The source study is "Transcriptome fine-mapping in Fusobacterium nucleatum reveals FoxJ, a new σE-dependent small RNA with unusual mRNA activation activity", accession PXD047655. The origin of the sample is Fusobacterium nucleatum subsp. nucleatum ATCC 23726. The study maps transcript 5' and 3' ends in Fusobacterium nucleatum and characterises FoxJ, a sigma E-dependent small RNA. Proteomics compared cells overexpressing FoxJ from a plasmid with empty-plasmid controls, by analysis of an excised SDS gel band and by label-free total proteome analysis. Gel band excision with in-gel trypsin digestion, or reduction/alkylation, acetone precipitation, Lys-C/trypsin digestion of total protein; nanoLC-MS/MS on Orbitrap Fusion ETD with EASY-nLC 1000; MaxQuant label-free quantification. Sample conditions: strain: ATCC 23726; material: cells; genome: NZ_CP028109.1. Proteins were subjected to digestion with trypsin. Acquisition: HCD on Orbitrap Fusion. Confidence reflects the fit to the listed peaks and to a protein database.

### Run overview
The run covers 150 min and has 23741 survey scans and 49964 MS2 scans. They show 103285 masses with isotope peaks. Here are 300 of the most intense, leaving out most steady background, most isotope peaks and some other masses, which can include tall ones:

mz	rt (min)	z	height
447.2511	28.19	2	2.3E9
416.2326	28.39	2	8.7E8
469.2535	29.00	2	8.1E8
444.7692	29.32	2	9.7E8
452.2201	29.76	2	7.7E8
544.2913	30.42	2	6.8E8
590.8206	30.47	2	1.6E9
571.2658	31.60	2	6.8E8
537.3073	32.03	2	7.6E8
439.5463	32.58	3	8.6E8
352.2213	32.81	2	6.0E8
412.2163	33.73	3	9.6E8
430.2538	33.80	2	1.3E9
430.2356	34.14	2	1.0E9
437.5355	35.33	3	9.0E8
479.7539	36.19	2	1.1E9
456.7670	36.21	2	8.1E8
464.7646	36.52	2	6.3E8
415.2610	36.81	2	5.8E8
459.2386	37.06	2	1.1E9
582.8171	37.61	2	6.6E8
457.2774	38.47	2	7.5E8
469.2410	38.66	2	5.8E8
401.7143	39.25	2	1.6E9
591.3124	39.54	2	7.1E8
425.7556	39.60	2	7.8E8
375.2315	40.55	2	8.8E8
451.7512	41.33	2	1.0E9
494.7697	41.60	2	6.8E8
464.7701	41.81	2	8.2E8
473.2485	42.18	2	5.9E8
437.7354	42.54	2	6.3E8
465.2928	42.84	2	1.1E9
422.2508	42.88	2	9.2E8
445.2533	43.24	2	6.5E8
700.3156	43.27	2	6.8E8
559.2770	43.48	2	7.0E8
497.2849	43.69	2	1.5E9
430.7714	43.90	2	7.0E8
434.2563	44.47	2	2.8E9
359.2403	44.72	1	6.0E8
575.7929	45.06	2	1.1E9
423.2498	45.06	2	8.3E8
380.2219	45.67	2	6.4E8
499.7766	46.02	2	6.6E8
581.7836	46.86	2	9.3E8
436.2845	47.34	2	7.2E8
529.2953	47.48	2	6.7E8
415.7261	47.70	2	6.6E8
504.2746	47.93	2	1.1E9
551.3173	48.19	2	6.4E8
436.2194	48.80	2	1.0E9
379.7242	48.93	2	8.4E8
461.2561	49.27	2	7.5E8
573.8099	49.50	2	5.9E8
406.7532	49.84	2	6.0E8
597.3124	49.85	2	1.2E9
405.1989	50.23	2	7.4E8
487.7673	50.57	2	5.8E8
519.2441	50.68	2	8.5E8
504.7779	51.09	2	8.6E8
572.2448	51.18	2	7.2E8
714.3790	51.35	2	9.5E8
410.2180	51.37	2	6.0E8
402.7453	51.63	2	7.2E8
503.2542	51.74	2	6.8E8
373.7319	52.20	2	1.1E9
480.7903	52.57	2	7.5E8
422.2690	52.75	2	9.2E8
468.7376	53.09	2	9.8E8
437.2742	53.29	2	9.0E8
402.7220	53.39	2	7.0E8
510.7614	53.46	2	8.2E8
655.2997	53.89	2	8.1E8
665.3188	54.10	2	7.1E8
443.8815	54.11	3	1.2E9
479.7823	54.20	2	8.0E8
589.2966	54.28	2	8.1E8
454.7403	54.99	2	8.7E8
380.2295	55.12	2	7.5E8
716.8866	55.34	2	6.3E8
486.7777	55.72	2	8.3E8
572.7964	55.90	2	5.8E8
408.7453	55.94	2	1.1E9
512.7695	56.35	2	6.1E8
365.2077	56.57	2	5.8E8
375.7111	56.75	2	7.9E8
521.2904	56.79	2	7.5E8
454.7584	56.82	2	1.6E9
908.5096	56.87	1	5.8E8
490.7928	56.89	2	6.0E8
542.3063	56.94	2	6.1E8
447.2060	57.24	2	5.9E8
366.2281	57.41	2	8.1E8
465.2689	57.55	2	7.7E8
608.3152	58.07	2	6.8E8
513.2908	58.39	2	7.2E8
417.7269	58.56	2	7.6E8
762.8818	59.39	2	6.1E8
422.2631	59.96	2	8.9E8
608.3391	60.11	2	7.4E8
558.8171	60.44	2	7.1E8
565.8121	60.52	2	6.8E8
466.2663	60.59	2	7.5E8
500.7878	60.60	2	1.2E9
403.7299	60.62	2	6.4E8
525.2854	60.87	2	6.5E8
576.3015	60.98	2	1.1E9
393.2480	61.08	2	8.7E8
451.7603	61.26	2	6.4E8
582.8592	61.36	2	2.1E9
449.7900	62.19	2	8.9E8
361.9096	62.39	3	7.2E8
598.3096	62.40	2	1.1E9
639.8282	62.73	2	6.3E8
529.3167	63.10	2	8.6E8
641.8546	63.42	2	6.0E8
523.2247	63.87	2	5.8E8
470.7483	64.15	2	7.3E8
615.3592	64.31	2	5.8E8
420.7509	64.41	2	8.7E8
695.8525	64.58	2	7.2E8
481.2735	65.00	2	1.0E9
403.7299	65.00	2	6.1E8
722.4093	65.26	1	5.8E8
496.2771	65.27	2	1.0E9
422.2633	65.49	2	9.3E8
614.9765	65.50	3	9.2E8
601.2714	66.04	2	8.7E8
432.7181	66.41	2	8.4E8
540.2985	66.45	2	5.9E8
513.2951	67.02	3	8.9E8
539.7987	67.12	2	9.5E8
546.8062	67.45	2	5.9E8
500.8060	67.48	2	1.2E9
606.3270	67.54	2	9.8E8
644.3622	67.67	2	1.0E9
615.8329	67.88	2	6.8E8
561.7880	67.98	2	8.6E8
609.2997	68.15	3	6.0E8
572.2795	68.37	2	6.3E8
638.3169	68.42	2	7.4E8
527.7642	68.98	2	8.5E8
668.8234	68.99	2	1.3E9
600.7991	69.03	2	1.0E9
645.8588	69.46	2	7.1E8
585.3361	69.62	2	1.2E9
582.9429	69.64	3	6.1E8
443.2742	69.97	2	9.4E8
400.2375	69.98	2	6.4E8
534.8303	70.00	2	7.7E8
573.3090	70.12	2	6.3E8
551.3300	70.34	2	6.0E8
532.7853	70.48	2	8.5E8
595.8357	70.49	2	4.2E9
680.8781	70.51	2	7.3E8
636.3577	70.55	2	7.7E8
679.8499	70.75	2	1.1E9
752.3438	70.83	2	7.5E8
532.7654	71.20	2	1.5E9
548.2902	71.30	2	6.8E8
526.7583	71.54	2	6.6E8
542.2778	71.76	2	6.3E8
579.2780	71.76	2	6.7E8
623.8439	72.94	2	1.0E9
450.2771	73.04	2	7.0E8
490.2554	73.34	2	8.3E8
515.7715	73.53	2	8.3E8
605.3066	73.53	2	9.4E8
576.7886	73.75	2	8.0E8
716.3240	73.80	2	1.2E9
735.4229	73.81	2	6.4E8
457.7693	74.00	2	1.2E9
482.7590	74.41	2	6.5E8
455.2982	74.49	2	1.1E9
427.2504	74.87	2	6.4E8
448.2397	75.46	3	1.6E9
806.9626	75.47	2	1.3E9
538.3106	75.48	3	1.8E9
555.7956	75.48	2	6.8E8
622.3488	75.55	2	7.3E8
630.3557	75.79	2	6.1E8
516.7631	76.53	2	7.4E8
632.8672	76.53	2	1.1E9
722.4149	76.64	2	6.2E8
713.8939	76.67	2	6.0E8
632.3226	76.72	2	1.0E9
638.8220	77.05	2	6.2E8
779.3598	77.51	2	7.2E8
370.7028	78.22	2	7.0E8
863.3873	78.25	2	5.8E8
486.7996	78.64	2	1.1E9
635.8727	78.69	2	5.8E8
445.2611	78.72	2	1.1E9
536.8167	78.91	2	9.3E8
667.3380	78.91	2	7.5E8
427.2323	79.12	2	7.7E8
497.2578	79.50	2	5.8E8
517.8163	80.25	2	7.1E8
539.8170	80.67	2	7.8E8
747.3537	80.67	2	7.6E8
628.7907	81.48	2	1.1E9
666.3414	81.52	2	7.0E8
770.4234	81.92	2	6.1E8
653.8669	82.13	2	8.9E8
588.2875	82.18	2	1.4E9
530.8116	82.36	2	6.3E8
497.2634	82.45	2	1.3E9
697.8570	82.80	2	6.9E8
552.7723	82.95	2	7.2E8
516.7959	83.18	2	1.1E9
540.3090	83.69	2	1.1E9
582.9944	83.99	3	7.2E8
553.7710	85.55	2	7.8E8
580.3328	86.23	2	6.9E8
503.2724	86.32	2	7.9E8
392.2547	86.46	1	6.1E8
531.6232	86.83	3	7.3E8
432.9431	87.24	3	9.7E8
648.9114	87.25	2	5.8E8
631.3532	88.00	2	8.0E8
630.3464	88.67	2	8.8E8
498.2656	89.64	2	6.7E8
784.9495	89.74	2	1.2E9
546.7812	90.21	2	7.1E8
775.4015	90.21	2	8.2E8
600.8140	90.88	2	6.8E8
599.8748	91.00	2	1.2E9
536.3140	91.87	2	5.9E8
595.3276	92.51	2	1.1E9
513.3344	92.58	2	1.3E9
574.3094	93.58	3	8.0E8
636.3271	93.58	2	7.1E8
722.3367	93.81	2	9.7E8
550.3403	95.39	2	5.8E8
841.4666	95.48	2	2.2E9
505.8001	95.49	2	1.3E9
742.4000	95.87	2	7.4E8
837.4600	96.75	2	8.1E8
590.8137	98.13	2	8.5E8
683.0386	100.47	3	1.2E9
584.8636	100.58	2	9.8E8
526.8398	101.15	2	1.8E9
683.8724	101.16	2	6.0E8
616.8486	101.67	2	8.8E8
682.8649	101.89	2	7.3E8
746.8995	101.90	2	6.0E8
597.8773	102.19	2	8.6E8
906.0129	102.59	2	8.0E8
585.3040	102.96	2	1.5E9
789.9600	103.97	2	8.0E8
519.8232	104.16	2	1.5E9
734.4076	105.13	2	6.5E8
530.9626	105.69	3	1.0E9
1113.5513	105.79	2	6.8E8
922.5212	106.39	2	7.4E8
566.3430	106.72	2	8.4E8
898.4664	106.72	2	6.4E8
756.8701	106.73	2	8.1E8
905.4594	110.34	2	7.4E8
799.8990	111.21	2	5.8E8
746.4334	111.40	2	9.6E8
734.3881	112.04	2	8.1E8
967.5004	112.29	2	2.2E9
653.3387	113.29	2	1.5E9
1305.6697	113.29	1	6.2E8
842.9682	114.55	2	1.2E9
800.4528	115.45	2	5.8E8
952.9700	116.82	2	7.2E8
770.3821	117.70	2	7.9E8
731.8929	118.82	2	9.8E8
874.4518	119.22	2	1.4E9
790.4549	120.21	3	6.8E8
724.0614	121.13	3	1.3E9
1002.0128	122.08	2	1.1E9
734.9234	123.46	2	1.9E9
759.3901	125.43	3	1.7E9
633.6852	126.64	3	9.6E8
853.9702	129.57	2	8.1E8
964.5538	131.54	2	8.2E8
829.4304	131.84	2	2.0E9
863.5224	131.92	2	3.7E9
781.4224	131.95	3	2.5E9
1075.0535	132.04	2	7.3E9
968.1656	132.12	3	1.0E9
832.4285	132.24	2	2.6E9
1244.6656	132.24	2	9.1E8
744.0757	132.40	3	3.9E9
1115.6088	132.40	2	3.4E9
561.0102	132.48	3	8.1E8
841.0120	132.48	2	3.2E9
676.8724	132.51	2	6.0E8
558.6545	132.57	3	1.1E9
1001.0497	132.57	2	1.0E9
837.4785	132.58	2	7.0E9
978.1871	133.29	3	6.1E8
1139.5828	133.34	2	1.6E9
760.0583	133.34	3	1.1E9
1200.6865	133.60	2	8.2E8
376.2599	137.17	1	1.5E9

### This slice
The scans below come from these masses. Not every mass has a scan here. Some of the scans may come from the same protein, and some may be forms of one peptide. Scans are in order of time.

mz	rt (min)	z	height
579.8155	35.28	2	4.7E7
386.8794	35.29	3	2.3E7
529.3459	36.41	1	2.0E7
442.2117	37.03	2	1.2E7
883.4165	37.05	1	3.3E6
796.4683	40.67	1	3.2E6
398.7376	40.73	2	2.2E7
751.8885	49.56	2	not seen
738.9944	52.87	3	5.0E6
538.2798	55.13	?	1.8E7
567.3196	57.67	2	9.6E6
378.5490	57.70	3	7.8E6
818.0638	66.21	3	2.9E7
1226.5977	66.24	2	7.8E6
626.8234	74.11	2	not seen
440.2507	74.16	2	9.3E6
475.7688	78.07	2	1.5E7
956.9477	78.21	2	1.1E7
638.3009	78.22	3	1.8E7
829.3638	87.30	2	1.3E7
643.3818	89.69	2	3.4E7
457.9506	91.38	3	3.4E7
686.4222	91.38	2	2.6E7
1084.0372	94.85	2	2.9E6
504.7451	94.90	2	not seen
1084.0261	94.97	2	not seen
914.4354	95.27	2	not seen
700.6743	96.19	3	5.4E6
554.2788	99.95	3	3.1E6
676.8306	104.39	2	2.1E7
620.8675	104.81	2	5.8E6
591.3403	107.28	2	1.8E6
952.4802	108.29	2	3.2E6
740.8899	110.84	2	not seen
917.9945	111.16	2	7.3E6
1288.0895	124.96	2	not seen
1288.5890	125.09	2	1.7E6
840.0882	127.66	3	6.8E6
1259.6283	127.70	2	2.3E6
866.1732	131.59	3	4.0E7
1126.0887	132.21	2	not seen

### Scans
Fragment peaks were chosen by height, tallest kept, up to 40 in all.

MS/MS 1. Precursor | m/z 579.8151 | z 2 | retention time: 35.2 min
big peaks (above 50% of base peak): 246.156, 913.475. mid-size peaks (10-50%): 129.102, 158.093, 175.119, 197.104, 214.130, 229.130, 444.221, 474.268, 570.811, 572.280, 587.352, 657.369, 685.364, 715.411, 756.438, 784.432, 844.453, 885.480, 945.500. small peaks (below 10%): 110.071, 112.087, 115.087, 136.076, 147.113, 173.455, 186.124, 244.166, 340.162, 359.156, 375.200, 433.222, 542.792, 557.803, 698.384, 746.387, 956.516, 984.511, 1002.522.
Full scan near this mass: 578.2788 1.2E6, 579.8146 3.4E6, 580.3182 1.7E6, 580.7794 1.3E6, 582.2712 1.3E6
Likeliest peptide: GRTEQIVEAR
Posterior probability: 99%
Not ruled out: -
Ion assignments: imm(R-NH3) = 112.087 | y1-NH3 = 158.093 | y1 = 175.119 | b2-NH3 = 197.104 | b2 = 214.130 | y2-NH3 = 229.130 | y2 = 246.156 | int. TEQ = 359.156 | y3 = 375.200 | b4 = 444.221 | y4 = 474.268 | y9-NH3++ = 542.792 | precursor-H2O++ = 570.811 | b5 = 572.280 | y5 = 587.352 | a6 = 657.369 | b6 = 685.364 | y6-NH3 = 698.384 | y6 = 715.411 | a7 = 756.438 | b7 = 784.432 | y7 = 844.453 | a8 = 885.480 | b8 = 913.475 | y8 = 945.500 | a9 = 956.516 | b9 = 984.511

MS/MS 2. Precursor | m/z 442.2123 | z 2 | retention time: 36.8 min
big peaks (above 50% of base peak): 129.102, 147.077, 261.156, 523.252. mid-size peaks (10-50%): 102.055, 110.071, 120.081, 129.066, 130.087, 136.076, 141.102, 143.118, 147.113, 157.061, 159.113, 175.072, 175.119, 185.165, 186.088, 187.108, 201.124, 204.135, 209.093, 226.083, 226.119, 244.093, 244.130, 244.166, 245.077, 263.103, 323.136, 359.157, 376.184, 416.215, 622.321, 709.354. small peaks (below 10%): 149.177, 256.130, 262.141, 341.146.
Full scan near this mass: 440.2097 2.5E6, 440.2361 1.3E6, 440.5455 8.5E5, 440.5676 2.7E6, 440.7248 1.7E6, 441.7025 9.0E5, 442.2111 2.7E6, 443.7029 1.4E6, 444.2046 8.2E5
Likeliest peptide: SSSVFDNK
Posterior probability: 99%
Not ruled out: -
Ion assignments: imm(F) = 120.081 | y1-H2O = 129.102 | y1-NH3 = 130.087 | a2 = 147.077 | y1 = 147.113 | b2-H2O = 157.061 | int. SV-CO = 159.113 | b2 = 175.072 | int. SV = 187.108 | b3-H2O = 244.093 | y2-NH3 = 244.130 | y2 = 261.156 | int. FD = 263.103 | y3-NH3 = 359.157 | y3 = 376.184 | y4 = 523.252 | y5 = 622.321 | y6 = 709.354

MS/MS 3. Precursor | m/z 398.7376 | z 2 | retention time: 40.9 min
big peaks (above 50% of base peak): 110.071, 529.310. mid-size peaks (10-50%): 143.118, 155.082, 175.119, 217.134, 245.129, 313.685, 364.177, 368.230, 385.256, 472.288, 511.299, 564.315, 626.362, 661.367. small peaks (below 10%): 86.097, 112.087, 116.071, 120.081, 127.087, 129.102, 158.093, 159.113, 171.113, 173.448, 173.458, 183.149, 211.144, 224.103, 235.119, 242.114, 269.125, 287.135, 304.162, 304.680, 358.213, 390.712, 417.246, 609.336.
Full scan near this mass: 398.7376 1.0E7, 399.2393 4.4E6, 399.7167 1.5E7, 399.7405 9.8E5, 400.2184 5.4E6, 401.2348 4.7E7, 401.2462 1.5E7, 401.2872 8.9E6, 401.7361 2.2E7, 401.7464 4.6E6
Likeliest peptide: VAPGSPLR
Posterior probability: 99%
Not ruled out: -
Ion assignments: imm(L/I) = 86.097 | imm(R-NH3) = 112.087 | int. PG-CO = 127.087 | a2 = 143.118 | int. PG = 155.082 | y1-NH3 = 158.093 | b2 = 171.113 | y1 = 175.119 | int. PL-CO = 183.149 | int. PL = 211.144 | int. PGS-H2O = 224.103 | int. PGS = 242.114 | y6-H2O++ = 304.680 | y6++ = 313.685 | y3-NH3 = 368.230 | y3 = 385.256 | y4 = 472.288 | y5-H2O = 511.299 | y5 = 529.310 | y6-NH3 = 609.336 | y6 = 626.362

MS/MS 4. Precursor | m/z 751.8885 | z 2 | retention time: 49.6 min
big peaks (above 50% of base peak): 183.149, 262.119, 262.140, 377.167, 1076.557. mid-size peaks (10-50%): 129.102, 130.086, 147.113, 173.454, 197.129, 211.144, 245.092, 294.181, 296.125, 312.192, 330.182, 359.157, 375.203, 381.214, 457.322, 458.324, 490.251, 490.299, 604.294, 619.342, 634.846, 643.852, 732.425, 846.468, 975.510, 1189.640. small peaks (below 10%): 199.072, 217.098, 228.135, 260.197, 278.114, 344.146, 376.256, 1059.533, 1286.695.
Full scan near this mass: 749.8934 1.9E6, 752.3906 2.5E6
Likeliest peptide: ESPITENIENTKK
Posterior probability: 99%
Not ruled out: -
Ion assignments: y1-H2O = 129.102 | y1-NH3 = 130.086 | y1 = 147.113 | b2-H2O = 199.072 | int. PIT-H2O = 294.181 | b3-H2O = 296.125 | int. PIT = 312.192 | y3 = 376.256 | y4 = 490.299 | y5 = 619.342 | y11-H2O++ = 634.846 | y11++ = 643.852 | y6 = 732.425 | y7 = 846.468 | y8 = 975.510 | y9-NH3 = 1059.533 | y9 = 1076.557 | y10 = 1189.640 | y11 = 1286.695

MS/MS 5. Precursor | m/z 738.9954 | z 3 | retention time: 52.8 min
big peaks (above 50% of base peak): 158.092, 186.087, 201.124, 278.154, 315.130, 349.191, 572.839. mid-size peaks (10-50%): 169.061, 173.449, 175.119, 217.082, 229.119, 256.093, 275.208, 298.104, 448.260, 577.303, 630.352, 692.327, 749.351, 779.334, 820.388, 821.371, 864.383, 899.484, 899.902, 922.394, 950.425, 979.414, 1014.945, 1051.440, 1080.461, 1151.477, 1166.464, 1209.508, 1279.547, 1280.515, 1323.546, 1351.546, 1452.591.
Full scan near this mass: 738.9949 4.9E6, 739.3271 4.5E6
Likeliest peptide: unidentified

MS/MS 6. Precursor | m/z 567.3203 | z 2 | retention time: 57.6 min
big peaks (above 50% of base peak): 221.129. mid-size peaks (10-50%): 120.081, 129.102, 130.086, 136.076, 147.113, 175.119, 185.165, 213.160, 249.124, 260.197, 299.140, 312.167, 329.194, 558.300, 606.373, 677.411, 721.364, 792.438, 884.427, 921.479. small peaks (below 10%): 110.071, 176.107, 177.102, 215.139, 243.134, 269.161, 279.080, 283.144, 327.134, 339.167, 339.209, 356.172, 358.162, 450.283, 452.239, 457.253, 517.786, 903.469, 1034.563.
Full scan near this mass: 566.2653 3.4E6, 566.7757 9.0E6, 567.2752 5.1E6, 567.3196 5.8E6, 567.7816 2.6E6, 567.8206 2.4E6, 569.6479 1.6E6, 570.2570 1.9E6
Likeliest peptide: VLEDAGVFKR
Posterior probability: 99%
Not ruled out: -
Ion assignments: imm(F) = 120.081 | y1 = 175.119 | a2 = 185.165 | b2 = 213.160 | y6++ = 339.209 | int. LED = 358.162 | y3 = 450.283 | y8-H2O++ = 452.239 | y9++ = 517.786 | y5 = 606.373 | y6 = 677.411 | y7 = 792.438 | y8-H2O = 903.469 | y8 = 921.479 | y9 = 1034.563
Looks chimeric with: TFYYTQPGR, charge 2, m/z 566.78; its peaks: b2 = 249.124 | y3 = 329.194 | y4 = 457.253 | y5 = 558.300 | y6 = 721.364 | y7 = 884.427

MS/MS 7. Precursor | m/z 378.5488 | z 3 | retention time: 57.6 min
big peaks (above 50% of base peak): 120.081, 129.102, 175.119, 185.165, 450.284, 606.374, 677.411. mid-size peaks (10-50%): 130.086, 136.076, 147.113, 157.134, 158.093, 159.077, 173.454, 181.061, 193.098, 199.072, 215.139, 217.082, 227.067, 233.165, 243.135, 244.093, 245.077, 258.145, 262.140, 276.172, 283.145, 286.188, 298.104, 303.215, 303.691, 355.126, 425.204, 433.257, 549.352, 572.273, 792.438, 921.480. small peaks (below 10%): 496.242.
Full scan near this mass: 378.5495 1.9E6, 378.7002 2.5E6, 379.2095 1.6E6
The same neutral mass as scan 6, at another charge and at about the same time. Recurring here: that scan's y1, y3, y5, y6, y7 and y8.
Likeliest peptide: VLEDAGVFKR
Posterior probability: 99%
Not ruled out: -
Ion assignments: imm(F) = 120.081 | y1-NH3 = 158.093 | y1 = 175.119 | a2 = 185.165 | int. LE-CO = 215.139 | int. ED-CO = 217.082 | int. ED-H2O = 227.067 | int. LE = 243.135 | int. DAG = 244.093 | int. ED = 245.077 | int. FK = 276.172 | y2-NH3 = 286.188 | y2 = 303.215 | y5++ = 303.691 | y3-NH3 = 433.257 | y3 = 450.284 | y4 = 549.352 | y5 = 606.374 | y6 = 677.411 | y7 = 792.438 | y8 = 921.480

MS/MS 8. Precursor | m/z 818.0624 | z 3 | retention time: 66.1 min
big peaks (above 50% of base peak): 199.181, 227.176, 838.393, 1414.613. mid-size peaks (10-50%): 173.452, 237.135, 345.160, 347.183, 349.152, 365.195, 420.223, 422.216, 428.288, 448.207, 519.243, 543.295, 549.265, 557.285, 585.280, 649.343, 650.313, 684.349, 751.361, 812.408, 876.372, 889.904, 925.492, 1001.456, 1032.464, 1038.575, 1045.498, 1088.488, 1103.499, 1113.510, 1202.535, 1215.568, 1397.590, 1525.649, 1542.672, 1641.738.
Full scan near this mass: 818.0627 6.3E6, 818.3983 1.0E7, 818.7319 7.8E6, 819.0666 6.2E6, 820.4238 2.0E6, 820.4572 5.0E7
Likeliest peptide: ILYANVHVQPDNSYSTTESGTR
Posterior probability: 99%
Not ruled out: -
Ion assignments: a2 = 199.181 | b2 = 227.176 | int. VH = 237.135 | int. YAN = 349.152 | int. HVQ = 365.195 | y4 = 420.223 | int. ANVH = 422.216 | y5 = 549.265 | y6 = 650.313 | y7 = 751.361 | y8 = 838.393 | y16++ = 889.904 | y9 = 1001.456 | b9 = 1038.575 | y10 = 1088.488 | y20++ = 1113.510 | y11 = 1202.535 | y13-NH3 = 1397.590 | y13 = 1414.613 | y14-NH3 = 1525.649 | y14 = 1542.672 | y15 = 1641.738

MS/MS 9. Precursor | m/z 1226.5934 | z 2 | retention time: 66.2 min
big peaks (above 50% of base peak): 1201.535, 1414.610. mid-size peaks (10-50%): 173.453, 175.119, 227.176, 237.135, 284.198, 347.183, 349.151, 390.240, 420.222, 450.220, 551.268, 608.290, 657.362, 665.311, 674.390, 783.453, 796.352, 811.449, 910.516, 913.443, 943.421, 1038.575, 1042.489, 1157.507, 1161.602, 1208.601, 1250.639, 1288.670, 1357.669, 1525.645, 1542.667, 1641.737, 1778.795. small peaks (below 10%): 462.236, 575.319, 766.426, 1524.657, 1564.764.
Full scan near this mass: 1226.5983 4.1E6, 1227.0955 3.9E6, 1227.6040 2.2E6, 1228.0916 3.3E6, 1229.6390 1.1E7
The same neutral mass as scan 8, at another charge and at about the same time. The peaks in common include that scan's b2, b9, y4, y13, y14 and y15.
Likeliest peptide: ILYANVHVQPDNSYSTTESGTR
Posterior probability: 90%
Not ruled out: -
Ion assignments: y1 = 175.119 | b2 = 227.176 | int. VH = 237.135 | int. YAN = 349.151 | b3 = 390.240 | y4 = 420.222 | int. LYAN = 462.236 | b5 = 575.319 | b6-NH3 = 657.362 | b6 = 674.390 | a7 = 783.453 | b7 = 811.449 | b8 = 910.516 | b9 = 1038.575 | y13 = 1414.610 | y14-H2O = 1524.657 | y14-NH3 = 1525.645 | y14 = 1542.667 | y15 = 1641.737 | y16 = 1778.795

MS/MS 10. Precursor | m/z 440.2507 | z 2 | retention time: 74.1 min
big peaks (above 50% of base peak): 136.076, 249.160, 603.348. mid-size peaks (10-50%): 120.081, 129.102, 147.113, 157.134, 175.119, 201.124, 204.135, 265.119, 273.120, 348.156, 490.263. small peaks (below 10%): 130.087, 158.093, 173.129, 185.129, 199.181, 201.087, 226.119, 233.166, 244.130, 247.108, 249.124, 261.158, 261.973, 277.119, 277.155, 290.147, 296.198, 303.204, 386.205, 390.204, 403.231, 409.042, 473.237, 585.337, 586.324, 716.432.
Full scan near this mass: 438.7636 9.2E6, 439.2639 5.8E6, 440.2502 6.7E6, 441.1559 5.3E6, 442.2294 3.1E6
Likeliest peptide: YILSLDR
Posterior probability: 99%
Not ruled out: -
Ion assignments: imm(Y) = 136.076 | y1-NH3 = 158.093 | int. LS-CO = 173.129 | y1 = 175.119 | int. LS = 201.124 | a2 = 249.160 | y2-NH3 = 273.120 | b2 = 277.155 | y2 = 290.147 | y3-NH3 = 386.205 | y3 = 403.231 | y4-NH3 = 473.237 | y4 = 490.263 | y5-H2O = 585.337 | y5-NH3 = 586.324 | y5 = 603.348 | y6 = 716.432

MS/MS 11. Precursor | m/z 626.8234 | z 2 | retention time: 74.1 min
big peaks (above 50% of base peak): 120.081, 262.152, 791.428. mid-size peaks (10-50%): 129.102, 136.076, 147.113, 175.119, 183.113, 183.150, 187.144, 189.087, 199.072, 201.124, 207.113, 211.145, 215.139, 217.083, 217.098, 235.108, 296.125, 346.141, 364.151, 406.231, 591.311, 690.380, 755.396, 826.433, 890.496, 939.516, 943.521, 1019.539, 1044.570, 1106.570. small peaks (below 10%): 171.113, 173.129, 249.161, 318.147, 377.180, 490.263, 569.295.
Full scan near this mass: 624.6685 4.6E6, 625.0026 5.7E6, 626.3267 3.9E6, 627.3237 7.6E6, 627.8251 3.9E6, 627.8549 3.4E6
Likeliest peptide: ESPLASVYSATK
Posterior probability: 99%
Not ruled out: -
Ion assignments: y1-H2O = 129.102 | imm(Y) = 136.076 | y1 = 147.113 | a2 = 189.087 | b2-H2O = 199.072 | b2 = 217.083 | b3-H2O = 296.125 | y4 = 406.231 | y5 = 569.295 | y7 = 755.396 | y8 = 826.433 | y9 = 939.516 | y10-NH3 = 1019.539 | y11-NH3 = 1106.570
Looks chimeric with: FSEVTVTLDSR, charge 2, m/z 627.32; its peaks: y1 = 175.119 | b2 = 235.108 | y2 = 262.152 | b3 = 364.151 | y3 = 377.180 | y4 = 490.263 | y5 = 591.311 | y6 = 690.380 | y7 = 791.428 | y8 = 890.496

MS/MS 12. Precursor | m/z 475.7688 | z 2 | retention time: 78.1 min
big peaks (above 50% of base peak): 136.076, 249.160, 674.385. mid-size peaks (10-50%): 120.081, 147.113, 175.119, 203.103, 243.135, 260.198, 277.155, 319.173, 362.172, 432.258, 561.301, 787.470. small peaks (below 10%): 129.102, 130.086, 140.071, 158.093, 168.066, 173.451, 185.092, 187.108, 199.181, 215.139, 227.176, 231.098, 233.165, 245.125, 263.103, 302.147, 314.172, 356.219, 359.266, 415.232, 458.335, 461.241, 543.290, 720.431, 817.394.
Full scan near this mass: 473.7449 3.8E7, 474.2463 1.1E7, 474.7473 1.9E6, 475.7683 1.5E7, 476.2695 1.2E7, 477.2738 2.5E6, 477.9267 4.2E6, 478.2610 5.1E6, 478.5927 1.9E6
Likeliest peptide: YLLELGSR
Posterior probability: 99%
Not ruled out: -
Ion assignments: imm(Y) = 136.076 | y1-NH3 = 158.093 | y1 = 175.119 | int. LL-CO = 199.181 | int. LE-CO = 215.139 | int. LL = 227.176 | int. LE = 243.135 | y2-NH3 = 245.125 | a2 = 249.160 | b2 = 277.155 | y3-NH3 = 302.147 | y3 = 319.173 | int. LLE = 356.219 | y4-NH3 = 415.232 | y4 = 432.258 | y5-H2O = 543.290 | y5 = 561.301 | y6 = 674.385 | y7 = 787.470

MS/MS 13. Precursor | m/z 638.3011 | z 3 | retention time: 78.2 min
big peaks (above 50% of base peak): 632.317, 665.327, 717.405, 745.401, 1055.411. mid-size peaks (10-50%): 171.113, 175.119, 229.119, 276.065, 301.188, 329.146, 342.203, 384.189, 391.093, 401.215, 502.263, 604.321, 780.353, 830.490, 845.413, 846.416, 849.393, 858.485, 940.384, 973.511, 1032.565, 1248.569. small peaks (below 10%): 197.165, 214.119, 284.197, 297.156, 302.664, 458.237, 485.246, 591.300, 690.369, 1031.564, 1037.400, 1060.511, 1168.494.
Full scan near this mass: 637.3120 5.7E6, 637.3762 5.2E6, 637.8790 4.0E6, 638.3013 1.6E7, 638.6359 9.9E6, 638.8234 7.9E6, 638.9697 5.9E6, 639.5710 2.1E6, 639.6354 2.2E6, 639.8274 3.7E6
Likeliest peptide: VRDGGFLIDC[+57.0215]DYTPER
Posterior probability: 99%
Not ruled out: -
Ion assignments: y1 = 175.119 | int. ID = 229.119 | int. DC[+57.0215] = 276.065 | int. LID = 342.203 | y3-NH3 = 384.189 | int. DC[+57.0215]D = 391.093 | y3 = 401.215 | b5 = 485.246 | y4 = 502.263 | a6 = 604.321 | b6 = 632.317 | y5 = 665.327 | a7 = 717.405 | b7 = 745.401 | y6 = 780.353 | a8 = 830.490 | b8 = 858.485 | y7 = 940.384 | b9 = 973.511 | y8-H2O = 1037.400 | y8 = 1055.411 | y9 = 1168.494 | b11 = 1248.569

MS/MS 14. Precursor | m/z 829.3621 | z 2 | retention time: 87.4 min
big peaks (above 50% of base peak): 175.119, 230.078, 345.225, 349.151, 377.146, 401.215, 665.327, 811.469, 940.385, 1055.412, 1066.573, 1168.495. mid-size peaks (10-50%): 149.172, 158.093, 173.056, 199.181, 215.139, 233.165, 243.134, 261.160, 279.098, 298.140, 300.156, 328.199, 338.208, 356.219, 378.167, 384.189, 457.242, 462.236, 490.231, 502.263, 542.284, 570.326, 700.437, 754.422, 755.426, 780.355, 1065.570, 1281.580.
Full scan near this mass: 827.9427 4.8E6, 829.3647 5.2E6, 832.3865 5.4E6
Relative to scan 13, the neutral mass is about 255.17 Da lighter. Shared peaks include that scan's y1, y3, y4, y5, y6, y7, y8 and y9. Shifted by that mass: that scan's b5 to 230.078 (b3 here), b6 to 377.146 (b4 here), b7 to 490.231 (b5 here).
Likeliest peptide: DGGFLIDC[+57.0215]DYTPER
Posterior probability: 99%
Not ruled out: -
Ion assignments: y1-NH3 = 158.093 | b2 = 173.056 | y1 = 175.119 | b3 = 230.078 | int. FL-CO = 233.165 | int. FL = 261.160 | int. DY = 279.098 | a4 = 349.151 | b4 = 377.146 | y3-NH3 = 384.189 | y3 = 401.215 | a5 = 462.236 | b5 = 490.231 | y4 = 502.263 | y5 = 665.327 | y6 = 780.355 | y7 = 940.385 | y8 = 1055.412 | y9 = 1168.495 | y10 = 1281.580

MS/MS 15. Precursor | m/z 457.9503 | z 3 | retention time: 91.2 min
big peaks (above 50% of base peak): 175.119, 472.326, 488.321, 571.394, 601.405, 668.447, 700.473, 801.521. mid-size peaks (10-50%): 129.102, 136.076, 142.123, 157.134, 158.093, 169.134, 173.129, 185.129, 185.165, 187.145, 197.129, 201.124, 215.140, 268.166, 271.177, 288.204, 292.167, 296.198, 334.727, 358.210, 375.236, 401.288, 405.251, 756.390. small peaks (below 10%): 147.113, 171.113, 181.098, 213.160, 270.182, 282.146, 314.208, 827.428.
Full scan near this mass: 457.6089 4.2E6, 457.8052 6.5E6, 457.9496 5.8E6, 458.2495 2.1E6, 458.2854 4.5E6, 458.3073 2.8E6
Likeliest peptide: YKLPTTPVALLR
Posterior probability: 99%
Not ruled out: -
Ion assignments: imm(Y) = 136.076 | y1-NH3 = 158.093 | y1 = 175.119 | int. PVA = 268.166 | y2-NH3 = 271.177 | y2 = 288.204 | b2 = 292.167 | y6++ = 334.727 | y3 = 401.288 | b3 = 405.251 | y4 = 472.326 | y5 = 571.394 | y6 = 668.447
Looks chimeric with: ITVIISLR, charge 2, m/z 457.81; its peaks: b2 = 215.140 | b3 = 314.208 | y3 = 375.236 | y4 = 488.321 | y5 = 601.405 | y6 = 700.473 | y7 = 801.521

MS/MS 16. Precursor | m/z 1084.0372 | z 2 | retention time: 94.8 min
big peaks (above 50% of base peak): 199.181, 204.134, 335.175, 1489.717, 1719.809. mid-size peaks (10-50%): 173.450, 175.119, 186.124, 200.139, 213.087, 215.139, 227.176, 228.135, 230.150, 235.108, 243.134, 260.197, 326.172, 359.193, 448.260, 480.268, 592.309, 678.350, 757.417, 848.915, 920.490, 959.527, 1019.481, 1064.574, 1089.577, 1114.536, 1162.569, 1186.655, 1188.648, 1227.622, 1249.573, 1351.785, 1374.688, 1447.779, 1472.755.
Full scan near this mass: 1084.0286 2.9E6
Likeliest peptide: IIEDGVTDRDIFDTEIMGK
Posterior probability: 99%
Not ruled out: -
Ion assignments: y2-H2O = 186.124 | a2 = 199.181 | y2 = 204.134 | int. IE-CO = 215.139 | b2 = 227.176 | int. IE = 243.134 | y3 = 335.175 | y4 = 448.260 | y6 = 678.350 | y15++ = 848.915 | b10 = 1114.536 | b11 = 1227.622 | b12 = 1374.688 | b13 = 1489.717 | b15 = 1719.809

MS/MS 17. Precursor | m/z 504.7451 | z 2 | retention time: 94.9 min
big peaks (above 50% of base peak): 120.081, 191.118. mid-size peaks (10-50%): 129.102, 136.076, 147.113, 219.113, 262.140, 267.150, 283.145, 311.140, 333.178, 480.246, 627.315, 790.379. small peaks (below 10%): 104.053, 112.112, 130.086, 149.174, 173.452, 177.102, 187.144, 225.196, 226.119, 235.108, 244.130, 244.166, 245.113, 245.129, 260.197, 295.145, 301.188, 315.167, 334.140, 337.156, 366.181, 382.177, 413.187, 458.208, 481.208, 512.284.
Likeliest peptide: AFYFFADK
Posterior probability: 99%
Not ruled out: -
Ion assignments: imm(F) = 120.081 | y1-H2O = 129.102 | y1-NH3 = 130.086 | imm(Y) = 136.076 | y1 = 147.113 | a2 = 191.118 | b2 = 219.113 | y2-H2O = 244.130 | y2-NH3 = 245.113 | y2 = 262.140 | int. FF-CO = 267.150 | int. FY-CO = 283.145 | int. FF = 295.145 | int. FY = 311.140 | y3-H2O = 315.167 | y3 = 333.178 | int. FAD = 334.140 | int. FFA = 366.181 | b3 = 382.177 | int. FYF = 458.208 | y4 = 480.246 | int. FFAD = 481.208 | y5 = 627.315 | y6 = 790.379

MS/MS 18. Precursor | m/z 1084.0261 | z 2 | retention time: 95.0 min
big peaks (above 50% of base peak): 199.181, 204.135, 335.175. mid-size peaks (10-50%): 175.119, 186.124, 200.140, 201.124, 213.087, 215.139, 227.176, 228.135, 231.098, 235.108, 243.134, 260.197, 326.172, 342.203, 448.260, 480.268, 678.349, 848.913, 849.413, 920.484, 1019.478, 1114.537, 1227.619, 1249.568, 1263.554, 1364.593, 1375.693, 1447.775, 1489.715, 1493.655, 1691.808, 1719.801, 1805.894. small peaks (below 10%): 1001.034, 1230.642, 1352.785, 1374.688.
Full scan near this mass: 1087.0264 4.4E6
The same precursor as scan 16 and at about the same time. Shared peaks include that scan's b12, b13, b15, y2, y3, y4, y6 and y15++.
Likeliest peptide: IIEDGVTDRDIFDTEIMGK
Posterior probability: 90%
Not ruled out: -
Ion assignments: y2-H2O = 186.124 | a2 = 199.181 | int. VT = 201.124 | y2 = 204.135 | int. TE-H2O = 213.087 | int. IE-CO = 215.139 | b2 = 227.176 | int. TE = 231.098 | int. IE = 243.134 | y3 = 335.175 | y4 = 448.260 | y6 = 678.349 | y15++ = 848.913 | y15++ M+1 = 849.413 | b10 = 1114.537 | b11 = 1227.619 | b12 = 1374.688 | b12 M+1 = 1375.693 | b13 = 1489.715 | a15 = 1691.808 | b15 = 1719.801

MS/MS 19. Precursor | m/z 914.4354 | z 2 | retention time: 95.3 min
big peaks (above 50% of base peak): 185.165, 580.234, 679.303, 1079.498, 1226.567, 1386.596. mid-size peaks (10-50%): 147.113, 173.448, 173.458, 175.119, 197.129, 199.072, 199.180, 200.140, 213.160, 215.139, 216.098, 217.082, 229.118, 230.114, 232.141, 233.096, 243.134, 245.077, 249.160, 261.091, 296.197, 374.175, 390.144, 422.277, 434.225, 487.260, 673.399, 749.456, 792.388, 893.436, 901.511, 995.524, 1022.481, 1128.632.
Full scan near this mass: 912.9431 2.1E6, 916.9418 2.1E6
Likeliest peptide: VLTQC[+57.0215]FGETIVGC[+57.0215]MGR
Posterior probability: 99%
Not ruled out: -
Ion assignments: y1 = 175.119 | a2 = 185.165 | int. LT-H2O = 197.129 | b2 = 213.160 | int. LT = 215.139 | int. TQ = 230.114 | y2 = 232.141 | b3-H2O = 296.197 | int. TQC[+57.0215] = 390.144 | y5 = 580.234 | y6 = 679.303 | y7 = 792.388 | y8 = 893.436 | y9 = 1022.481 | y10 = 1079.498 | y11 = 1226.567 | y12 = 1386.596

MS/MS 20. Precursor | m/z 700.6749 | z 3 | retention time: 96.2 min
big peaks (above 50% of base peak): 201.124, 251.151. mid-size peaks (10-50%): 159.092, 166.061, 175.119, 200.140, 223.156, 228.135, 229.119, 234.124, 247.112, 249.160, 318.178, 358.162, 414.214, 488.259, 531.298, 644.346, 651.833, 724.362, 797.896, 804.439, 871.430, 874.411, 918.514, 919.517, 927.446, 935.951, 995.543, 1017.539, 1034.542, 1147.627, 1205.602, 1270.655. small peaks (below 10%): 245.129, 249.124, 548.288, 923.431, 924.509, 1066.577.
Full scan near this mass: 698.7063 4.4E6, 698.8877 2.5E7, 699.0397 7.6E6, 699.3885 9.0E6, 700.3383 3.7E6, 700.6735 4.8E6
Likeliest peptide: DIEFFC[+57.0215]PETRPYLQGAR selected as M+1
Posterior probability: 99%
Not ruled out: -
Ion assignments: y1 = 175.119 | a2 = 201.124 | b2 = 229.119 | b3 = 358.162 | y4-NH3 = 414.214 | y9++ = 531.298 | y11++ = 644.346 | y12++ = 724.362 | y13++ = 797.896 | y7 = 804.439 | y14++ = 871.430 | y15++ = 935.951 | y11-NH3 = 1270.655

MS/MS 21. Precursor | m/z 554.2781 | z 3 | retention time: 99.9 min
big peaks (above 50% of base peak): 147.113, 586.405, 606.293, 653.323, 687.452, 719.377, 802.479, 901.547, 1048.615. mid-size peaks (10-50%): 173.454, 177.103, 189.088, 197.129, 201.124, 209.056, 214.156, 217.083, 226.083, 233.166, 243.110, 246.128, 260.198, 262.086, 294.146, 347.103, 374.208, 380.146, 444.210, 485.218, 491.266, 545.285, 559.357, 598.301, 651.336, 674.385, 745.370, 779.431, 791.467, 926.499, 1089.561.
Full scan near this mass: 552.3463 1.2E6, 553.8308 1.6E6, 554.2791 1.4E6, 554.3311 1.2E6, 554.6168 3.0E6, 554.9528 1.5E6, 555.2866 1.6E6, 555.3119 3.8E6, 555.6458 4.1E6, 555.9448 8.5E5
Likeliest peptide: NQISEYFKDEFLK
Posterior probability: 99%
Not ruled out: -
Ion assignments: y1 = 147.113 | b2-NH3 = 226.083 | b2 = 243.110 | y2 = 260.198 | int. SEY = 380.146 | y8++ = 545.285 | y5 = 651.336 | y10++ = 653.323 | y6 = 779.431 | y7 = 926.499 | y8 = 1089.561
Looks chimeric with: ISDQISDAILDAC[+57.0215]LK, charge 3, m/z 554.62; its peaks: b2 = 201.124 | b4 = 444.210 | y4 = 491.266 | y5 = 606.293 | y6 = 719.377

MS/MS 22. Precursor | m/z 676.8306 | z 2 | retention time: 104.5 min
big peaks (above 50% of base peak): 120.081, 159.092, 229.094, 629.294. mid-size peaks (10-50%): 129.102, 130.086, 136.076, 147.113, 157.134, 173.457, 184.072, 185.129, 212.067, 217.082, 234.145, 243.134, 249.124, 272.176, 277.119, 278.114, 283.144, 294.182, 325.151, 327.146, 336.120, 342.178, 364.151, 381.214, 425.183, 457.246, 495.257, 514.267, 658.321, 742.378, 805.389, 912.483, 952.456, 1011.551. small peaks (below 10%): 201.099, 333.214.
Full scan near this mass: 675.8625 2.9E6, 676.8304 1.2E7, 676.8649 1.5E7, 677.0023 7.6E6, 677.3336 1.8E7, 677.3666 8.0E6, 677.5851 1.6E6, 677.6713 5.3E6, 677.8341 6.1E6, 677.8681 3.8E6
Likeliest peptide: LATDFFYNFSK
Posterior probability: 99%
Not ruled out: -
Ion assignments: imm(F) = 120.081 | y1-H2O = 129.102 | y1-NH3 = 130.086 | imm(Y) = 136.076 | y1 = 147.113 | a2 = 157.134 | b2 = 185.129 | y2 = 234.145 | int. TDF = 364.151 | y3 = 381.214 | int. FYN = 425.183 | y4 = 495.257 | y5 = 658.321 | y6 = 805.389 | y7 = 952.456
Looks chimeric with: NNLVGLLDGYFK, charge 2, m/z 676.87; its peaks: b2 = 229.094 | y2 = 294.182 | b3 = 342.178 | y3 = 457.246 | y4 = 514.267 | y5 = 629.294 | y6 = 742.378 | y8 = 912.483 | y9 = 1011.551

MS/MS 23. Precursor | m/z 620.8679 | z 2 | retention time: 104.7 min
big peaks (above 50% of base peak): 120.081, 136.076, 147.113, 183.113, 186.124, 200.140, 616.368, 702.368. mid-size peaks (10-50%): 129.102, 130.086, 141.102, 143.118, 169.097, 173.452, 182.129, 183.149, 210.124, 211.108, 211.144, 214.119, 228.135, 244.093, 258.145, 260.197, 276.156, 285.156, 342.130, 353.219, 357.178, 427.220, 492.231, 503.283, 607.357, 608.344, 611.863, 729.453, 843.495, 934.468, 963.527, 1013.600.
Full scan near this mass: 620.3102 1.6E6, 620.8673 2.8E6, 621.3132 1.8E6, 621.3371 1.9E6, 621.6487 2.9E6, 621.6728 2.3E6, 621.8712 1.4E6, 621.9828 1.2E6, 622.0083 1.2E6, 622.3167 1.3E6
Likeliest peptide: QVGLNILNELK
Posterior probability: 99%
Not ruled out: -
Ion assignments: y1-H2O = 129.102 | y1-NH3 = 130.086 | y1 = 147.113 | a2 = 200.140 | b2-H2O = 210.124 | b2-NH3 = 211.108 | b2 = 228.135 | int. NE = 244.093 | y2 = 260.197 | b3 = 285.156 | int. LNE = 357.178 | y4 = 503.283 | b6-H2O = 607.357 | b6-NH3 = 608.344 | precursor-H2O++ = 611.863 | y5 = 616.368 | y6 = 729.453 | y7 = 843.495 | b9-H2O = 963.527 | y9 = 1013.600

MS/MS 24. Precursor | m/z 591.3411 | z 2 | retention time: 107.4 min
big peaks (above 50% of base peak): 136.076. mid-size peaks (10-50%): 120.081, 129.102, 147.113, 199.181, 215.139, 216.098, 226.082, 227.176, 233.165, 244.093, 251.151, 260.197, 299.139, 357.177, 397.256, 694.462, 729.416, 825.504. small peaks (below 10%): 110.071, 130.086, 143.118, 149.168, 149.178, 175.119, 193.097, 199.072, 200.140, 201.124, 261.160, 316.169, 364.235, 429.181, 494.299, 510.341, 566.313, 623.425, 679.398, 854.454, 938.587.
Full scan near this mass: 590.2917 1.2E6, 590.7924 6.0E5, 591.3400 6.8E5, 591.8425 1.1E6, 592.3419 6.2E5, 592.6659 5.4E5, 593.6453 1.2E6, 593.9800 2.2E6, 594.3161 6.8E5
Likeliest peptide: NELMALLHLK
Posterior probability: 99%
Not ruled out: -
Ion assignments: imm(H) = 110.071 | y1-H2O = 129.102 | y1-NH3 = 130.086 | y1 = 147.113 | a2 = 216.098 | b2-H2O = 226.082 | b2 = 244.093 | y2 = 260.197 | int. LMA = 316.169 | b3 = 357.177 | int. LLH = 364.235 | y3 = 397.256 | y4 = 510.341 | y5 = 623.425 | y6 = 694.462 | y7 = 825.504 | y8 = 938.587

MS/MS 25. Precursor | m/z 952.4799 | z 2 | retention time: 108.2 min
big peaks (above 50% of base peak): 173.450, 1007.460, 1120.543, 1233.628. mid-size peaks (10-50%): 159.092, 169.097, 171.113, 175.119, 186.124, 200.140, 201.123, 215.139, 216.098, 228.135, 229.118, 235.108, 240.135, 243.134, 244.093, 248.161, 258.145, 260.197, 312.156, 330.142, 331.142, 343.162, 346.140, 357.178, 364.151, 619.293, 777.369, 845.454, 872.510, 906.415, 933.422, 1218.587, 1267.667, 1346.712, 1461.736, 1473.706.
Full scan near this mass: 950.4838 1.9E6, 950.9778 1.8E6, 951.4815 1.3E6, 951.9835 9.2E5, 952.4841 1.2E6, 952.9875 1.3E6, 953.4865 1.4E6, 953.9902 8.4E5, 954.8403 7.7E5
Likeliest peptide: TNNLDLLITESAGLC[+57.0215]NR
Posterior probability: 99%
Not ruled out: -
Ion assignments: int. GL = 171.113 | y1 = 175.119 | int. NL-CO = 200.140 | int. LD-CO = 201.123 | int. IT = 215.139 | b2 = 216.098 | int. NL = 228.135 | int. LD = 229.118 | b3 = 330.142 | int. GLC[+57.0215] = 331.142 | int. NLD = 343.162 | y7 = 777.369 | y8 = 906.415 | y9 = 1007.460 | y10 = 1120.543 | y11 = 1233.628 | b12-H2O = 1267.667 | y12 = 1346.712 | y13 = 1461.736

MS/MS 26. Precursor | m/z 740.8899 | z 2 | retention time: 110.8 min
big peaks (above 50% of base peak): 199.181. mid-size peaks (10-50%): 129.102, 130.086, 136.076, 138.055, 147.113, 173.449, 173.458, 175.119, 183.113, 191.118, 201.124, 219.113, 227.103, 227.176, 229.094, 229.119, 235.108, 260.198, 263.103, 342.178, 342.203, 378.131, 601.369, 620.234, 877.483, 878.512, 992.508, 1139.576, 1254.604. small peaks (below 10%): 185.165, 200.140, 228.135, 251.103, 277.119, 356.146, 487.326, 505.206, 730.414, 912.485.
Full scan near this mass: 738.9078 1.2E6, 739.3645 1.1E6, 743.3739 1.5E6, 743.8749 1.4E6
Likeliest peptide: LLDFDFENNIIK
Posterior probability: 99%
Not ruled out: -
Ion assignments: y1-H2O = 129.102 | y1-NH3 = 130.086 | y1 = 147.113 | a2 = 199.181 | int. NI-CO = 200.140 | int. LD-CO = 201.124 | b2 = 227.176 | int. NI = 228.135 | int. NN = 229.094 | int. LD = 229.119 | int. DF-CO = 235.108 | y2 = 260.198 | int. DF = 263.103 | int. FE = 277.119 | int. NNI = 342.178 | b3 = 342.203 | int. DFD = 378.131 | y4 = 487.326 | int. FENN = 505.206 | y5 = 601.369 | y6 = 730.414 | y7 = 877.483 | y8 = 992.508 | y9 = 1139.576 | y10 = 1254.604

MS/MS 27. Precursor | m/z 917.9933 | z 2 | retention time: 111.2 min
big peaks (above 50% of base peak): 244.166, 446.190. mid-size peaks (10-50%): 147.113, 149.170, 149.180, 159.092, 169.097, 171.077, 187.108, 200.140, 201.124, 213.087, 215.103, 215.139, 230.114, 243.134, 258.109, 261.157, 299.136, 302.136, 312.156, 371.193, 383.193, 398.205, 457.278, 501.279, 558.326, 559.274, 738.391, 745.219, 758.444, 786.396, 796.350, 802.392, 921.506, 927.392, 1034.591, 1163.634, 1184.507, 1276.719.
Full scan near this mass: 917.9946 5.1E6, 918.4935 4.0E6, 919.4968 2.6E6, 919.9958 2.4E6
Likeliest peptide: STQELIELYSITGGVPK
Posterior probability: 99%
Not ruled out: -
Ion assignments: y1 = 147.113 | b2-H2O = 171.077 | y2 = 244.166 | b3-H2O = 299.136 | int. QEL = 371.193 | b4 = 446.190 | y5 = 457.278 | y6 = 558.326 | b5 = 559.274 | y8 = 758.444 | y9 = 921.506 | y10 = 1034.591 | y11 = 1163.634 | y12 = 1276.719

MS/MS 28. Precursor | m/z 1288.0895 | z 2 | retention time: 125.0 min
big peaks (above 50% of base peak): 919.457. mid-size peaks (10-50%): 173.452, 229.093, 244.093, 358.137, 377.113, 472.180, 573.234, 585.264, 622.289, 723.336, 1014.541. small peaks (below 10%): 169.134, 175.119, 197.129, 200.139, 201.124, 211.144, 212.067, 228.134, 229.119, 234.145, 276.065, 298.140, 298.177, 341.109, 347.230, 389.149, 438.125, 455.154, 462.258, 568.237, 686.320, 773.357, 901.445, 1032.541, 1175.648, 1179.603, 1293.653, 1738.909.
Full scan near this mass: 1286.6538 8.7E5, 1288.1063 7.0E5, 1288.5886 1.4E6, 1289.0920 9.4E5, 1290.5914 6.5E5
Likeliest peptide: NNENIFEEYENFIPVTC[+57.0215]DLSK
Posterior probability: 99%
Not ruled out: -
Ion assignments: int. PV-CO = 169.134 | int. PV = 197.129 | int. NI-CO = 200.139 | int. VT = 201.124 | int. IP = 211.144 | b2-NH3 = 212.067 | int. NI = 228.134 | b2 = 229.093 | int. DL = 229.119 | y2 = 234.145 | int. NE = 244.093 | int. C[+57.0215]D = 276.065 | int. PVT = 298.177 | b3-NH3 = 341.109 | y3 = 347.230 | b3 = 358.137 | int. TC[+57.0215]D = 377.113 | int. C[+57.0215]DL = 389.149 | b4-NH3 = 455.154 | y4 = 462.258 | b4 = 472.180 | b5-NH3 = 568.237 | int. PVTC[+57.0215]D = 573.234 | b5 = 585.264 | y5 = 622.289 | int. PVTC[+57.0215]DL = 686.320 | y6 = 723.336 | y8-H2O = 901.445 | y8 = 919.457 | y9 = 1032.541 | y10 = 1179.603 | y11 = 1293.653

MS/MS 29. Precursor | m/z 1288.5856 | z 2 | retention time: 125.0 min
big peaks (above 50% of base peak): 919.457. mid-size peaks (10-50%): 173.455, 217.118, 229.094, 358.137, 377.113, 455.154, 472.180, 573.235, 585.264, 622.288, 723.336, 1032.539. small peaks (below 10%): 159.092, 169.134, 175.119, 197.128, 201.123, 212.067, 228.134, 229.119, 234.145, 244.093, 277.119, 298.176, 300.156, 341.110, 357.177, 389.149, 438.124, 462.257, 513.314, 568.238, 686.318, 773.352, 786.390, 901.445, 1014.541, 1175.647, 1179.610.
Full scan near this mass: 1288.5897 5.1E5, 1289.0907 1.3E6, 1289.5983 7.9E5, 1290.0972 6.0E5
Likeliest peptide: NNENIFEEYENFIPVTC[+57.0215]DLSK selected as M+1
Posterior probability: 85%
Not ruled out: NNENIFEEYEN[+0.9840]FIPVTC[+57.0215]DLSK [15%]
Ion assignments (top candidate): int. PV-CO = 169.134 | int. PV = 197.128 | int. VT = 201.123 | b2-NH3 = 212.067 | y2-NH3 = 217.118 | int. NI = 228.134 | b2 = 229.094 | int. DL = 229.119 | y2 = 234.145 | int. NE = 244.093 | int. FE = 277.119 | int. PVT = 298.176 | b3-NH3 = 341.110 | int. ENI = 357.177 | b3 = 358.137 | int. TC[+57.0215]D = 377.113 | int. C[+57.0215]DL = 389.149 | b4-NH3 = 455.154 | y4 = 462.257 | b4 = 472.180 | b5-NH3 = 568.238 | int. PVTC[+57.0215]D = 573.235 | b5 = 585.264 | y5 = 622.288 | int. PVTC[+57.0215]DL = 686.318 | y6 = 723.336 | y8-H2O = 901.445 | y8 = 919.457 | y9 = 1032.539 | y10 = 1179.610

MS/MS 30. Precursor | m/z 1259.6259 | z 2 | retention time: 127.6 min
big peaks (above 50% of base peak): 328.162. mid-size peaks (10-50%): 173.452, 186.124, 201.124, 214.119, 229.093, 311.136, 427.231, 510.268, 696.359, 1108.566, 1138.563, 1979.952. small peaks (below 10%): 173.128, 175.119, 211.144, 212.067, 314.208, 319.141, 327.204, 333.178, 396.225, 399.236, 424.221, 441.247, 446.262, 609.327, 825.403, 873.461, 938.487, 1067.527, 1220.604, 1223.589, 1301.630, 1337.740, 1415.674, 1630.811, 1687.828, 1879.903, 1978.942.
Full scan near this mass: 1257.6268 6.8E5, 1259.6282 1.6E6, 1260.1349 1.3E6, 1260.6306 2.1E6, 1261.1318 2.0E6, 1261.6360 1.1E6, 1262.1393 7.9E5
Likeliest peptide: NVNVIAGYTTYVDLVRDEFSDK
Posterior probability: 90%
Not ruled out: -
Ion assignments: a2 = 186.124 | b2 = 214.119 | b3-NH3 = 311.136 | int. NVI = 327.204 | b3 = 328.162 | a4 = 399.236 | b4 = 427.231 | b17-H2O++ = 938.487 | y9 = 1108.566 | y10 = 1223.589 | y14 = 1687.828 | y17 = 1978.942 | y17 M+1 = 1979.952

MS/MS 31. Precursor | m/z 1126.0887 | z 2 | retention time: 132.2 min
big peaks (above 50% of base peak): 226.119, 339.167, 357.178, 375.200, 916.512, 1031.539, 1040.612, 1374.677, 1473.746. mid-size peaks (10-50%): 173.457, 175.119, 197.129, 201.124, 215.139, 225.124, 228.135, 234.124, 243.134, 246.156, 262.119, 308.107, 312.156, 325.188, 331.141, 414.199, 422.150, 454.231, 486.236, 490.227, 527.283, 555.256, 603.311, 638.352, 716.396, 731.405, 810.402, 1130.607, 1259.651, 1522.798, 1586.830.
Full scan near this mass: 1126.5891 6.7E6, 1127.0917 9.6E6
Likeliest peptide: SLSDSELLEVENVVVALGYSK
Posterior probability: 60%
Not ruled out: -
Ion assignments: b2 = 201.124 | y4 = 454.231 | y6 = 638.352
Looks chimeric with: ELNFC[+57.0215]IVDEVDSILIDEAR, charge 2, m/z 1125.55; its peaks: y1 = 175.119 | b2 = 243.134 | y2 = 246.156 | b3 = 357.178 | y3 = 375.200 | y4 = 490.227 | y5 = 603.311 | y6 = 716.396 | y8 = 916.512 | y9 = 1031.539 | y10 = 1130.607 | y11 = 1259.651 | y12 = 1374.677 | y13 = 1473.746 | y14 = 1586.830

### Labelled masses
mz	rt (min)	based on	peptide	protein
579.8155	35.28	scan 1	GRTEQIVEAR	cobJ
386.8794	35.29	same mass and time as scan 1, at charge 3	GRTEQIVEAR	cobJ
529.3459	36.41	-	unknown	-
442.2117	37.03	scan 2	SSSVFDNK	disA
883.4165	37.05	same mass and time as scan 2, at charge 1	SSSVFDNK	disA
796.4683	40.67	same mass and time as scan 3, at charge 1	VAPGSPLR	disA
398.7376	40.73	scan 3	VAPGSPLR	disA
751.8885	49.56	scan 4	ESPITENIENTKK	ATPase (D5RER3)
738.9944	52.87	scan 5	unknown	-
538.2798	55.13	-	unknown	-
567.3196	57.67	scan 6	VLEDAGVFKR	galT
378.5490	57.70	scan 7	VLEDAGVFKR	galT
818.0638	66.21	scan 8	ILYANVHVQPDNSYSTTESGTR	disA
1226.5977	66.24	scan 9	ILYANVHVQPDNSYSTTESGTR	disA
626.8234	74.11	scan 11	ESPLASVYSATK	sdh
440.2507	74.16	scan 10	YILSLDR	ATPase (D5RER3)
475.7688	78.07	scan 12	YLLELGSR	disA
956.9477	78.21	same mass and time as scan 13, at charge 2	VRDGGFLIDC[+57.0215]DYTPER	disA
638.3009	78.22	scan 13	VRDGGFLIDC[+57.0215]DYTPER	disA
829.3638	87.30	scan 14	DGGFLIDC[+57.0215]DYTPER	disA
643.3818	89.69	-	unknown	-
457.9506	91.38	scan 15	YKLPTTPVALLR	cobJ
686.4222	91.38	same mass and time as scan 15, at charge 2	YKLPTTPVALLR	cobJ
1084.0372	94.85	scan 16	IIEDGVTDRDIFDTEIMGK	galT
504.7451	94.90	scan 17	AFYFFADK	ATPase (D5RER3)
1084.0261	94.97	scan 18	IIEDGVTDRDIFDTEIMGK	galT
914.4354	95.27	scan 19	VLTQC[+57.0215]FGETIVGC[+57.0215]MGR	mtnA
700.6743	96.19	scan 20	DIEFFC[+57.0215]PETRPYLQGAR selected as M+1	mtnA
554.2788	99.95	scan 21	NQISEYFKDEFLK	ATPase (D5RER3)
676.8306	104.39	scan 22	LATDFFYNFSK	galT
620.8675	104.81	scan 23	QVGLNILNELK	ATPase (D5RER3)
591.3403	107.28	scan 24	NELMALLHLK	galT
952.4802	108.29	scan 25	TNNLDLLITESAGLC[+57.0215]NR	ureG
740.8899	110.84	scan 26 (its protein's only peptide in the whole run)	LLDFDFENNIIK	oppA1 (rests on one peptide)
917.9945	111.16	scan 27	STQELIELYSITGGVPK	ATPase (D5RER3)
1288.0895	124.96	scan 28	NNENIFEEYENFIPVTC[+57.0215]DLSK	sdh
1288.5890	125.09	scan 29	NNENIFEEYENFIPVTC[+57.0215]DLSK selected as M+1	sdh
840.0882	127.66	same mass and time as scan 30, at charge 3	NVNVIAGYTTYVDLVRDEFSDK	cobJ
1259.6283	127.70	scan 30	NVNVIAGYTTYVDLVRDEFSDK	cobJ
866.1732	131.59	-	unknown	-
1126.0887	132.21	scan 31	SLSDSELLEVENVVVALGYSK (uncertain)	disA, if the peptide is right

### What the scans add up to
- Scans 1, 15 and 30: 3 peptides of Precorrin-3B C(17)-methyltransferase (cobJ, D5R9Z3). These scans cover residues 29-50, 167-176 and 182-193 of its 249 residues.
- Scans 2, 3, 8, 9, 12, 13 and 14: 6 peptides of DNA integrity scanning protein DisA (disA, Q8RGW9). These scans cover residues 13-20, 46-61, 81-102, 203-210 and 273-280 of its 349 residues. Scan 31 may belong here too.
- Scans 4, 10, 17, 21, 23 and 27: 6 peptides of ATPase (HMPREF0397_1698, D5RER3). These scans cover residues 47-54, 66-78, 184-207, 288-300 and 399-409 of its 454 residues.
- Scans 6, 7, 16, 18, 22 and 24: 4 peptides of Galactose-1-phosphate uridylyltransferase (galT, Q8RHC9). These scans cover residues 30-39, 70-88, 110-120 and 481-490 of its 509 residues.
- Scans 11, 28 and 29: 2 peptides of Oxidoreductase, short chain dehydrogenase/reductase family protein (sdh, D5REE0). These scans cover residues 38-58 and 137-148 of its 238 residues.
- Scans 19 and 20: 2 peptides of S-methyl-5-thioribose-1-phosphate isomerase (mtnA, D5RDB1). These scans cover residues 164-179 and 187-203 of its 349 residues.